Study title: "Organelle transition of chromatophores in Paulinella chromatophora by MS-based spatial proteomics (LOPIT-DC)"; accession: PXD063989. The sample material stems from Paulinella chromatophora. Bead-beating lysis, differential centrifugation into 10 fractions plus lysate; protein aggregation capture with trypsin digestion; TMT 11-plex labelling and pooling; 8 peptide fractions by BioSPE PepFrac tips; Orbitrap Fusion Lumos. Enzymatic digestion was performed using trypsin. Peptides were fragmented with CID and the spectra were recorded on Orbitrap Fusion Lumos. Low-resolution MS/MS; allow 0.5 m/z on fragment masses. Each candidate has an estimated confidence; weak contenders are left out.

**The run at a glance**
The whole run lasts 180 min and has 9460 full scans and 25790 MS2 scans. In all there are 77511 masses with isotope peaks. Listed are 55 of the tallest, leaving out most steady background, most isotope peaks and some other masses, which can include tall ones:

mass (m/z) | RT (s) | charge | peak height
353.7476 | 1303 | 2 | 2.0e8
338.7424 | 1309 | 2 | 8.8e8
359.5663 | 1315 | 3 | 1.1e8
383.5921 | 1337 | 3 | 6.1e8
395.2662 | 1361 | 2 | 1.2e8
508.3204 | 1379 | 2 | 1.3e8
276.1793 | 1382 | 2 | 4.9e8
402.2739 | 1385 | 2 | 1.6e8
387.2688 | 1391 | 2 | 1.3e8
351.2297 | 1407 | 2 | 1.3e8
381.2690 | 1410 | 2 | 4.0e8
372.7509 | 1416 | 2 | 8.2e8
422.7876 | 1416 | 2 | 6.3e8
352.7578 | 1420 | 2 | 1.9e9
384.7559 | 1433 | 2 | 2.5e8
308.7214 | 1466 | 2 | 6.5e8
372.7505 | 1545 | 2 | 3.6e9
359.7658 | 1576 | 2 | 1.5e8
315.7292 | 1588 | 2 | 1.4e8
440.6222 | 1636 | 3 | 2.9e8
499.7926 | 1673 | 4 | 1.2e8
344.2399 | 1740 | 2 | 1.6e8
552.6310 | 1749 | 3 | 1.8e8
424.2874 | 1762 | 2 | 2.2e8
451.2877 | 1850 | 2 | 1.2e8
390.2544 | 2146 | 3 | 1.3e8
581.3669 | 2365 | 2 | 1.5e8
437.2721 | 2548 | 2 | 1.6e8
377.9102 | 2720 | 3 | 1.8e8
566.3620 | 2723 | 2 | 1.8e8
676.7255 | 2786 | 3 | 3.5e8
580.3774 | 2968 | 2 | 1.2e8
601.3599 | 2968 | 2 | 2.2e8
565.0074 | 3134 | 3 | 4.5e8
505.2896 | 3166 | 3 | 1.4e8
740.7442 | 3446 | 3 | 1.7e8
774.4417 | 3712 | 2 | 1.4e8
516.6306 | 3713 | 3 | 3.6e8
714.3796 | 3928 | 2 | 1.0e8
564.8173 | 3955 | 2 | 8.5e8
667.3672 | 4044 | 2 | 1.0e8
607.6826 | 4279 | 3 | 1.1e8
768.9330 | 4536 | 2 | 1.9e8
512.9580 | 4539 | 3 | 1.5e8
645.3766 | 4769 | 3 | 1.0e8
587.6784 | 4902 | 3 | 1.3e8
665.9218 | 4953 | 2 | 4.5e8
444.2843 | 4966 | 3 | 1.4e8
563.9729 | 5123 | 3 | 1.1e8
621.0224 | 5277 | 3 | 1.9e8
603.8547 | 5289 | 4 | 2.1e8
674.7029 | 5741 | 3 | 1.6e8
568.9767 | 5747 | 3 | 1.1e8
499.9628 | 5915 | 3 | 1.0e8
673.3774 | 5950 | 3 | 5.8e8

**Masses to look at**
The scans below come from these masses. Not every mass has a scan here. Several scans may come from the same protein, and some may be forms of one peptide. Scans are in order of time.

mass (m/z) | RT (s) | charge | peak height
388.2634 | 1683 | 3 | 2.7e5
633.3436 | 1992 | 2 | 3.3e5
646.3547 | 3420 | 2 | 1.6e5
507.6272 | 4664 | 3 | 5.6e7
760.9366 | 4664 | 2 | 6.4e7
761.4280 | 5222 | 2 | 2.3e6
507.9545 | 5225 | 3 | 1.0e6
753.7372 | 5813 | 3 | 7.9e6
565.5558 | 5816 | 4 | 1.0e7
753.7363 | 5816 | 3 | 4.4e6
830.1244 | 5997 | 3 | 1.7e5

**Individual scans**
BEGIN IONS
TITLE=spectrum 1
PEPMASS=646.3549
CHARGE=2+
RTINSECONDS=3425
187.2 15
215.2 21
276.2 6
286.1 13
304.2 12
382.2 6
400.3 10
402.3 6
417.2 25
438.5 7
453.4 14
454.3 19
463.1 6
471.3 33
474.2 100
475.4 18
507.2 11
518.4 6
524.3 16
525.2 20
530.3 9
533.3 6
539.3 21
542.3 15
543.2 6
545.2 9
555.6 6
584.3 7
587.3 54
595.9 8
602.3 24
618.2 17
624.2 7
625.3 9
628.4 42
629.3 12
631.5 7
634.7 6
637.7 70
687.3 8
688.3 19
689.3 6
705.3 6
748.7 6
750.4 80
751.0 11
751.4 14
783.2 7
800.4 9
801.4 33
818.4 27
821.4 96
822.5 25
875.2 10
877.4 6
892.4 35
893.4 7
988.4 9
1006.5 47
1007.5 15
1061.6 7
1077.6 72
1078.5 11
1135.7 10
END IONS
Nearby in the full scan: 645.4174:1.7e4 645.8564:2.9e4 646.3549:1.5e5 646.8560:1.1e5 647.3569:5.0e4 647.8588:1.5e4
Interpreted peaks:
304.2 → y2
417.2 → y3
474.2 → y4
587.3 → y5
750.4 → y6
821.4 → y7
892.4 → y8
1006.5 → y9
1077.6 → y10
539.3 → y10++
595.9 → y11++
215.2 → b2
286.1 → b3
400.3 → b4
471.3 → b5
542.3 → b6
705.3 → b7
818.4 → b8
402.3 → y7-H2O++
530.3 → y10-H2O++
382.2 → b4-H2O
454.3 → b5-NH3
524.3 → b6-H2O
525.2 → b6-NH3
687.3 → b7-H2O
688.3 → b7-NH3
800.4 → b8-H2O
801.4 → b8-NH3
187.2 → a2
988.4 → b10 or y9-H2O
637.7 → prec-H2O++
475.4 → y4 isotope
543.2 → b6 isotope
689.3 → b7-NH3 isotope
822.5 → y7 isotope
893.4 → y8 isotope
1007.5 → y9 isotope
1078.5 → y10 isotope
Ranked matches:
- TLANAAYLGIER (99%)
From: Phycobilisome linker polypeptide (cpcC, B1X535, Paulinella chromatophora)

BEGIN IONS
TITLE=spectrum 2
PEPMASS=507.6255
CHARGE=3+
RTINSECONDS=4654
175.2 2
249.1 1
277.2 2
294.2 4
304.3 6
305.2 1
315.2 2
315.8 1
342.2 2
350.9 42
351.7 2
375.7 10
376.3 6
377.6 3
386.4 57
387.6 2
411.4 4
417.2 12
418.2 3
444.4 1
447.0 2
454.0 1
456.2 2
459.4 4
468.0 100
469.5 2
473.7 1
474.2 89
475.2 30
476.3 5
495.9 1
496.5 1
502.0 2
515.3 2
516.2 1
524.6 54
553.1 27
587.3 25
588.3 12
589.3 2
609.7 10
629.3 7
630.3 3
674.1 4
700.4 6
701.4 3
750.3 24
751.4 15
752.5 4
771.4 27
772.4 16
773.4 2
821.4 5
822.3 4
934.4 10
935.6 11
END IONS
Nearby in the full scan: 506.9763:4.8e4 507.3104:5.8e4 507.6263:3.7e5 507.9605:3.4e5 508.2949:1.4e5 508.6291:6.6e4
Compared with scan 1, the neutral mass is about 229.16 Da heavier. Shared peaks include that scan's y2, y3, y4, y5, y6 and y7. Moved by the same mass: scan 1's b4 to 629.3, b5 to 700.4, b6 to 771.4, b7 to 934.4.
Interpreted peaks:
304.3 → y2
417.2 → y3
474.2 → y4
587.3 → y5
294.2 → y5++
750.3 → y6
375.7 → y6++
821.4 → y7
411.4 → y7++
629.3 → b4
700.4 → b5
350.9 → b5++
771.4 → b6
386.4 → b6++
934.4 → b7
468.0 → b7++
524.6 → b8++
553.1 → b9++
609.7 → b10++
674.1 → b11++
418.2 → y3 isotope
475.2 → y4 isotope
588.3 → y5 isotope
630.3 → b4 isotope
701.4 → b5 isotope
772.4 → b6 isotope
Ranked matches:
- (tmt)-TLANAAYLGIER (99%)
From: Phycobilisome linker polypeptide (cpcC, B1X535, Paulinella chromatophora)

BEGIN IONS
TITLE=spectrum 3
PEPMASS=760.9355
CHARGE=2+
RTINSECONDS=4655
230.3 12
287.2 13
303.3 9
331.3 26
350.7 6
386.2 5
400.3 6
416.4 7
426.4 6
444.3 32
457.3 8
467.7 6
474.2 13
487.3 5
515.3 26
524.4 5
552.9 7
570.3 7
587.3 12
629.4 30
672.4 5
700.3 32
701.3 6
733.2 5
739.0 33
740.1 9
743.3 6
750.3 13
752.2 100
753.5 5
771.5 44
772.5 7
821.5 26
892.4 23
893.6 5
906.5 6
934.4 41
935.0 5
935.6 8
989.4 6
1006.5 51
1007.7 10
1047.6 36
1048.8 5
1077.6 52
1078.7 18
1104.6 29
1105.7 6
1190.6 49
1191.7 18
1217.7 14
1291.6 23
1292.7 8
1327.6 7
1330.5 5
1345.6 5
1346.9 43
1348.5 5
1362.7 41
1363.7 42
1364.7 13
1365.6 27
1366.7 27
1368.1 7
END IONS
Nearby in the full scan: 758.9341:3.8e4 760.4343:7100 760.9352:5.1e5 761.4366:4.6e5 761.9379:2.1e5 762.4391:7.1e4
Same neutral mass as scan 2, at another charge and at about the same time. Shared peaks include that scan's b4, b5, b6, b7, y4, y5, y6 and y7.
Interpreted peaks:
474.2 → y4
587.3 → y5
750.3 → y6
821.5 → y7
892.4 → y8
1006.5 → y9
1077.6 → y10
1190.6 → y11
331.3 → b1
444.3 → b2
515.3 → b3
629.4 → b4
700.3 → b5
771.5 → b6
934.4 → b7
1047.6 → b8
1104.6 → b9
1217.7 → b10
1346.9 → b11
287.2 → y2-NH3
400.3 → y3-NH3
457.3 → y4-NH3
570.3 → y5-NH3
989.4 → y9-NH3
426.4 → b2-H2O
753.5 → b6-H2O
303.3 → a1
416.4 → a2
487.3 → a3
672.4 → a5
906.5 → a7
752.2 → prec-H2O++
701.3 → b5 isotope
772.5 → b6 isotope
893.6 → y8 isotope
1078.7 → y10 isotope
1105.7 → b9 isotope
1191.7 → y11 isotope
Ranked matches:
- (tmt)-TLANAAYLGIER (99%)
From: Phycobilisome linker polypeptide (cpcC, B1X535, Paulinella chromatophora)

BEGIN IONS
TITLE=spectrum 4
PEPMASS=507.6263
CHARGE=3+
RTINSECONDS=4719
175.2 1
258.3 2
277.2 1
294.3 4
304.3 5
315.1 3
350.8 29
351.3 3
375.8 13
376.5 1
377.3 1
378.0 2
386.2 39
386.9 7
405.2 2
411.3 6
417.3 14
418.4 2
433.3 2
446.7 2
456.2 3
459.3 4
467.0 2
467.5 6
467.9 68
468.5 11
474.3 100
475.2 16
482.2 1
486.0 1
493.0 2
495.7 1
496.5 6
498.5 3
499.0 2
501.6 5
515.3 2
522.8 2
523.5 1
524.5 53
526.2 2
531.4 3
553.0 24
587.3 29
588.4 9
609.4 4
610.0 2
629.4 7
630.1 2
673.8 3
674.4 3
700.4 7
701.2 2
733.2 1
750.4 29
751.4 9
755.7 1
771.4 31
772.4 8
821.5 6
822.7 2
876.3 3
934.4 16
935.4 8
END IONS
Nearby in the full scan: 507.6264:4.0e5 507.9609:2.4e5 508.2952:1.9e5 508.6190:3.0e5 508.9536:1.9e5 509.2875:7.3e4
The same neutral mass as scan 3, at another charge. Shared peaks include scan 3's b4, b5, b6, b7, y4, y5, y6 and y7.
Interpreted peaks:
304.3 → y2
417.3 → y3
474.3 → y4
587.3 → y5
294.3 → y5++
750.4 → y6
375.8 → y6++
821.5 → y7
411.3 → y7++
446.7 → y8++
629.4 → b4
700.4 → b5
350.8 → b5++
771.4 → b6
386.2 → b6++
934.4 → b7
467.9 → b7++
524.5 → b8++
553.0 → b9++
609.4 → b10++
673.8 → b11++
456.2 → y4-H2O
418.4 → y3 isotope
475.2 → y4 isotope
588.4 → y5 isotope
751.4 → y6 isotope
772.4 → b6 isotope
822.7 → y7 isotope
935.4 → b7 isotope
Ranked matches:
- (tmt)-TLANAAYLGIER (99%)
From: Phycobilisome linker polypeptide (cpcC, B1X535, Paulinella chromatophora)

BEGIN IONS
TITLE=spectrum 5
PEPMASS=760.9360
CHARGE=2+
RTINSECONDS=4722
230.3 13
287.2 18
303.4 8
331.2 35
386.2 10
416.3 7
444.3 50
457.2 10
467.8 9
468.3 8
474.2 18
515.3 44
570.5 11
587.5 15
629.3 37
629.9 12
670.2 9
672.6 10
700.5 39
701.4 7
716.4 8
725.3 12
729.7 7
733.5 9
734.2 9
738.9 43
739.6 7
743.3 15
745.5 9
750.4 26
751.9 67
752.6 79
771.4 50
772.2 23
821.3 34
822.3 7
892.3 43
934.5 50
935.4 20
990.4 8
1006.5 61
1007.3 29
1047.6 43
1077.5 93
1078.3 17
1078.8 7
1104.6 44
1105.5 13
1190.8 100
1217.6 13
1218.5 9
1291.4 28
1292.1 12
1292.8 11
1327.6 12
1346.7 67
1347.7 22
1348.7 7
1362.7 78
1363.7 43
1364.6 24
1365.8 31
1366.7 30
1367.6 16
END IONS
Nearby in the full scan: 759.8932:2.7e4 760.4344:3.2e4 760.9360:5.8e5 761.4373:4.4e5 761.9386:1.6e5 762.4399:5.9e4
The same neutral mass as scan 4, in a different charge state and at about the same time. The peaks in common include scan 4's b4, b5, b6, b7, y4, y6 and y7.
Interpreted peaks:
474.2 → y4
750.4 → y6
821.3 → y7
892.3 → y8
1006.5 → y9
1077.5 → y10
1190.8 → y11
331.2 → b1
444.3 → b2
515.3 → b3
629.3 → b4
700.5 → b5
771.4 → b6
934.5 → b7
1047.6 → b8
1104.6 → b9
1217.6 → b10
1346.7 → b11
287.2 → y2-NH3
457.2 → y4-NH3
416.3 → a2
751.9 → prec-H2O++
701.4 → b5 isotope
822.3 → y7 isotope
935.4 → b7 isotope
1007.3 → y9 isotope
1078.3 → y10 isotope
1105.5 → b9 isotope
1218.5 → b10 isotope
1347.7 → b11 isotope
Ranked matches:
- (tmt)-TLANAAYLGIER (99%)
From: Phycobilisome linker polypeptide (cpcC, B1X535, Paulinella chromatophora)

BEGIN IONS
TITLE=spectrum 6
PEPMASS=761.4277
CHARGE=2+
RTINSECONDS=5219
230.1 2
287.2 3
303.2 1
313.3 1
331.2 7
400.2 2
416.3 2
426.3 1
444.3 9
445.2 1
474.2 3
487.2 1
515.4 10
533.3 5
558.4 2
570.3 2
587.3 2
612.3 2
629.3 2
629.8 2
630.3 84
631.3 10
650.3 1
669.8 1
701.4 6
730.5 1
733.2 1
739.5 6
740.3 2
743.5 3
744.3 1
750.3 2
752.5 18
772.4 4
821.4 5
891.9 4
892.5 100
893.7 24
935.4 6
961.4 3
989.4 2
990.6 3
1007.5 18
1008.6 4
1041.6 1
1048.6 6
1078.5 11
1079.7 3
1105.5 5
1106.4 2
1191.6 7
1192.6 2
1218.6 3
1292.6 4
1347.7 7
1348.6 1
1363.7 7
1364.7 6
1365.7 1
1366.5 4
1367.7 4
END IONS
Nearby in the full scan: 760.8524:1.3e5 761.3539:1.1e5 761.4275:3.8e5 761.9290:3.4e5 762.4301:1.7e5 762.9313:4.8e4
Relative to scan 5, this peptide measures about 0.98 Da heavier. Shared peaks include scan 5's b1, b2, b3, y4, y6, y7 and y8.
Interpreted peaks:
474.2 → y4
587.3 → y5
750.3 → y6
821.4 → y7
892.5 → y8
1007.5 → y9
1078.5 → y10
1191.6 → y11
331.2 → b1
444.3 → b2
515.4 → b3
630.3 → b4
701.4 → b5
772.4 → b6
935.4 → b7
1048.6 → b8
1105.5 → b9
1218.6 → b10
1347.7 → b11
287.2 → y2-NH3
989.4 → y9-H2O
426.3 → b2-H2O
612.3 → b4-H2O
303.2 → a1
416.3 → a2
752.5 → prec-H2O++
445.2 → b2 isotope
631.3 → b4 isotope
893.7 → y8 isotope
1008.6 → y9 isotope
1079.7 → y10 isotope
1106.4 → b9 isotope
1192.6 → y11 isotope
1348.6 → b11 isotope
Ranked matches:
- (tmt)-TLAN(deam)AAYLGIER (99%)
From: Phycobilisome linker polypeptide (cpcC, B1X535, Paulinella chromatophora)

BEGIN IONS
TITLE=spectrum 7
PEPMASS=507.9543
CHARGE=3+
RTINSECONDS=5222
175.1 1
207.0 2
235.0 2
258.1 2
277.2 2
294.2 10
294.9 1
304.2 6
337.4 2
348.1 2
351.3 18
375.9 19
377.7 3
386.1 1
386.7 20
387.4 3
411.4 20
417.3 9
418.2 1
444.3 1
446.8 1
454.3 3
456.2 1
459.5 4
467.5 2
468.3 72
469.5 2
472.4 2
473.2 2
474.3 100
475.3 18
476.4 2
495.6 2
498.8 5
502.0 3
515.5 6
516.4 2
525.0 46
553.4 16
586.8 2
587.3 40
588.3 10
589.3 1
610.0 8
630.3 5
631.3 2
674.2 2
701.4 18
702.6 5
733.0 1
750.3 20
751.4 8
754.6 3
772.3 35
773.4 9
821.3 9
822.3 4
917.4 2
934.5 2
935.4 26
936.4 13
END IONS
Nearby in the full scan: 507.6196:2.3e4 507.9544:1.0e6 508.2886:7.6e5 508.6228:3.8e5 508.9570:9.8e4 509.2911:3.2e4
Same neutral mass as scan 6, in a different charge state and at about the same time. Shared peaks include scan 6's b4, b5, b6, b7, y4, y5, y6 and y7.
Interpreted peaks:
304.2 → y2
417.3 → y3
474.3 → y4
587.3 → y5
294.2 → y5++
750.3 → y6
375.9 → y6++
821.3 → y7
411.4 → y7++
630.3 → b4
701.4 → b5
351.3 → b5++
772.3 → b6
386.7 → b6++
935.4 → b7
468.3 → b7++
525.0 → b8++
553.4 → b9++
610.0 → b10++
377.7 → b6-H2O++
502.0 → prec-H2O+++
418.2 → y3 isotope
475.3 → y4 isotope
588.3 → y5 isotope
631.3 → b4 isotope
751.4 → y6 isotope
773.4 → b6 isotope
822.3 → y7 isotope
936.4 → b7 isotope
Ranked matches:
- (tmt)-TLAN(deam)AAYLGIER (98%)
From: Phycobilisome linker polypeptide (cpcC, B1X535, Paulinella chromatophora)

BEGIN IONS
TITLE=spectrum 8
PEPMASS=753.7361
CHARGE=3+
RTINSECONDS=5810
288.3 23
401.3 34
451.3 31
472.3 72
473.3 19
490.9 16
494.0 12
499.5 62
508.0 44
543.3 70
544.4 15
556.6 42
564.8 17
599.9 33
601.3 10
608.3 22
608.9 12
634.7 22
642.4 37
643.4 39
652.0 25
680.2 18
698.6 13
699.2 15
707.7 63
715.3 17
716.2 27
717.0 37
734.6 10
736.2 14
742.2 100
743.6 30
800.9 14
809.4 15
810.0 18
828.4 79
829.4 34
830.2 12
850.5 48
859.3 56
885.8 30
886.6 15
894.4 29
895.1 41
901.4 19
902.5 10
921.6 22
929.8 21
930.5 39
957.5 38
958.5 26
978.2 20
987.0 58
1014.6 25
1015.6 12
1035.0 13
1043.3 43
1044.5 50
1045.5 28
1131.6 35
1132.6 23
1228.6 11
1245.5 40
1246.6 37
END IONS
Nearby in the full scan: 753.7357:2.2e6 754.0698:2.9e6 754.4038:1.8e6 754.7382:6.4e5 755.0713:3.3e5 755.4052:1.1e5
Interpreted peaks:
288.3 → y2
401.3 → y3
472.3 → y4
543.3 → y5
642.4 → y6
828.4 → y8
957.5 → y9
1044.5 → y10
1131.6 → y11
1245.5 → y12
680.2 → y13++
601.3 → b3
715.3 → b4
901.4 → b5
451.3 → b5++
1014.6 → b6
508.0 → b6++
564.8 → b7++
608.3 → b8++
652.0 → b9++
809.4 → b12++
859.3 → b13++
929.8 → b15++
987.0 → b16++
1043.3 → b17++
1228.6 → y12-NH3
894.4 → b14++ or y16++
473.3 → y4 isotope
544.4 → y5 isotope
829.4 → y8 isotope
902.5 → b5 isotope
958.5 → y9 isotope
1015.6 → b6 isotope
1045.5 → y10 isotope
1132.6 → y11 isotope
1246.6 → y12 isotope
Ranked matches:
- NK(tmt)ENWLNSSEADVAALIR (99%)
From: Phycobilisome linker polypeptide (cpcC, B1X535, Paulinella chromatophora)

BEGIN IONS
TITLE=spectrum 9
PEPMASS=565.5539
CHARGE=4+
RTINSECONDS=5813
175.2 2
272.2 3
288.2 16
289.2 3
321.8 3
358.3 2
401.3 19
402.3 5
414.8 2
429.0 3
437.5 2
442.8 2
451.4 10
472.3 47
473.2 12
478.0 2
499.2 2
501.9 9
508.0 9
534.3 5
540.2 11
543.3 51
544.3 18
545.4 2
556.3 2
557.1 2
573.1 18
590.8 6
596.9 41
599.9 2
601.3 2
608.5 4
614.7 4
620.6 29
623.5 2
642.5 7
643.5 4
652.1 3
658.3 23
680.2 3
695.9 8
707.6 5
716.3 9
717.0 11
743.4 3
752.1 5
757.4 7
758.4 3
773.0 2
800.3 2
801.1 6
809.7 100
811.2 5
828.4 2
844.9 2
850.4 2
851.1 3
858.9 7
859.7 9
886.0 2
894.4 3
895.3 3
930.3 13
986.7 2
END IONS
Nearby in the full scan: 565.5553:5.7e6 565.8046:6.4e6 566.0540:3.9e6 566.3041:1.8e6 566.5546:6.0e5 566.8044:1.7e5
The same neutral mass as scan 8, at another charge and at about the same time. The peaks in common include scan 8's b12++, b13++, b15++, y2, y3, y5, y6 and y8.
Interpreted peaks:
175.2 → y1
288.2 → y2
401.3 → y3
543.3 → y5
272.2 → y5++
642.5 → y6
321.8 → y6++
757.4 → y7
828.4 → y8
773.0 → y14++
601.3 → b3
358.3 → b4++
451.4 → b5++
508.0 → b6++
716.3 → b10++
752.1 → b11++
809.7 → b12++
858.9 → b13++
930.3 → b15++
472.3 → y4 or b2
402.3 → y3 isotope
544.3 → y5 isotope
758.4 → y7 isotope
Ranked matches:
- NK(tmt)ENWLNSSEADVAALIR (99%)
From: Phycobilisome linker polypeptide (cpcC, B1X535, Paulinella chromatophora)

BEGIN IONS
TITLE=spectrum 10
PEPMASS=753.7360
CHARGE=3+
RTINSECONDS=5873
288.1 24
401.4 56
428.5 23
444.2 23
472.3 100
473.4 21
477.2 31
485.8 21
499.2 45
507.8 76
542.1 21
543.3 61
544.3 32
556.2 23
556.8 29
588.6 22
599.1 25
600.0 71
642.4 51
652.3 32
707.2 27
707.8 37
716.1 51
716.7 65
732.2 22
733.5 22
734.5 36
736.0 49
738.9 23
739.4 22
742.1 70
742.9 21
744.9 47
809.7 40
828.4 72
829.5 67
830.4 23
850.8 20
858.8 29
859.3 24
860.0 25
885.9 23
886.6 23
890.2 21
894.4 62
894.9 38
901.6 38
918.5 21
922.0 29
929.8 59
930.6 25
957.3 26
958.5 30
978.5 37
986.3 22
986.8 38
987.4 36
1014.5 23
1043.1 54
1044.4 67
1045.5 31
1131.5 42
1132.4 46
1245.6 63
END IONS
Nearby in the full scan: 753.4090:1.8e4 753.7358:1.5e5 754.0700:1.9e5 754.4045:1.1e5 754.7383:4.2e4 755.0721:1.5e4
Same precursor as scan 8. Shared peaks include that scan's y3, y5, y6, y8, y9, y10, y11 and y12.
Interpreted peaks:
288.1 → y2
401.4 → y3
543.3 → y5
642.4 → y6
828.4 → y8
957.3 → y9
1044.4 → y10
1131.5 → y11
1245.6 → y12
901.6 → b5
1014.5 → b6
507.8 → b6++
652.3 → b9++
716.7 → b10++
809.7 → b12++
858.8 → b13++
929.8 → b15++
986.8 → b16++
1043.1 → b17++
739.4 → y7-H2O
444.2 → a2
472.3 → y4 or b2
894.4 → y16++ or b14++
1045.5 → y10 isotope
Ranked matches:
- NK(tmt)ENWLNSSEADVAALIR (99%)
From: Phycobilisome linker polypeptide (cpcC, B1X535, Paulinella chromatophora)

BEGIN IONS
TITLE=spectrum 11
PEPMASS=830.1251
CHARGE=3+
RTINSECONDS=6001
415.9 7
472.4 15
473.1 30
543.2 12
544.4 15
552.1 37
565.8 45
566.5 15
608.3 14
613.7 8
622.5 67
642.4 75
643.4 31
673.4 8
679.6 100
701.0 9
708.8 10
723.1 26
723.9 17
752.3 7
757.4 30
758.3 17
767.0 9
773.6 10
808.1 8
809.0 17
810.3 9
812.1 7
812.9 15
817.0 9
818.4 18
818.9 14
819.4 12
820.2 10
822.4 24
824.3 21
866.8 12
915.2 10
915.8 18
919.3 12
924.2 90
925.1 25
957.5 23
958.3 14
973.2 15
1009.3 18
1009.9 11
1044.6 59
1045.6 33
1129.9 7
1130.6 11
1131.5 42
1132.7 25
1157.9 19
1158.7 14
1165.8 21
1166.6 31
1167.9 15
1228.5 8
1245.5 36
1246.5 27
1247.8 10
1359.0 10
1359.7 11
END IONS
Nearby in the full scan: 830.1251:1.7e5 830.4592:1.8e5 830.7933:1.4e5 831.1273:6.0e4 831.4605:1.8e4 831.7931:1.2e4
Relative to scan 9, this peptide measures about 229.17 Da heavier. Shared peaks include that scan's y5, y6 and y7. Shifted by that mass, divided by the ion's charge: that scan's b4++ to 473.1, b5++ to 565.8, b6++ to 622.5, b12++ to 924.2.
Interpreted peaks:
472.4 → y4
543.2 → y5
642.4 → y6
757.4 → y7
957.5 → y9
1131.5 → y11
566.5 → y11++
415.9 → b3++
473.1 → b4++
1130.6 → b5
565.8 → b5++
622.5 → b6++
723.1 → b8++
924.2 → b12++
1009.3 → b14++
1157.9 → b17++
915.2 → b12-H2O++
673.4 → a2
679.6 → b7++ or y13++
1044.6 → y10 or b15++
824.3 → prec-H2O+++
643.4 → y6 isotope
758.3 → y7 isotope
958.3 → y9 isotope
1132.7 → y11 isotope
Ranked matches:
- (tmt)-NK(tmt)ENWLNSSEADVAALIR (99%)
From: Phycobilisome linker polypeptide (cpcC, B1X535, Paulinella chromatophora)

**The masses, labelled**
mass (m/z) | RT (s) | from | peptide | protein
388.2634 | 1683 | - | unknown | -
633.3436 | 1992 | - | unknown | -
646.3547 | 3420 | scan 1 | TLANAAYLGIER | cpcC
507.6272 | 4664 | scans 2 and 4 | (tmt)-TLANAAYLGIER | cpcC
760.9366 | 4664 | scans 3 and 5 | (tmt)-TLANAAYLGIER | cpcC
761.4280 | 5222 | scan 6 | (tmt)-TLAN(deam)AAYLGIER | cpcC
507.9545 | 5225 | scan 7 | (tmt)-TLAN(deam)AAYLGIER | cpcC
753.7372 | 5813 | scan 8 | NK(tmt)ENWLNSSEADVAALIR | cpcC
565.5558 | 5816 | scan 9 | NK(tmt)ENWLNSSEADVAALIR | cpcC
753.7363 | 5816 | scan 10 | NK(tmt)ENWLNSSEADVAALIR | cpcC
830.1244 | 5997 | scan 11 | (tmt)-NK(tmt)ENWLNSSEADVAALIR | cpcC

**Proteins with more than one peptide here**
- Scans 1, 2, 3, 4, 5, 6, 7, 8, 9, 10 and 11: 2 peptides of Phycobilisome linker polypeptide (cpcC, B1X535, Paulinella chromatophora). These scans cover residues 2-13 and 19-36 of its 281 residues.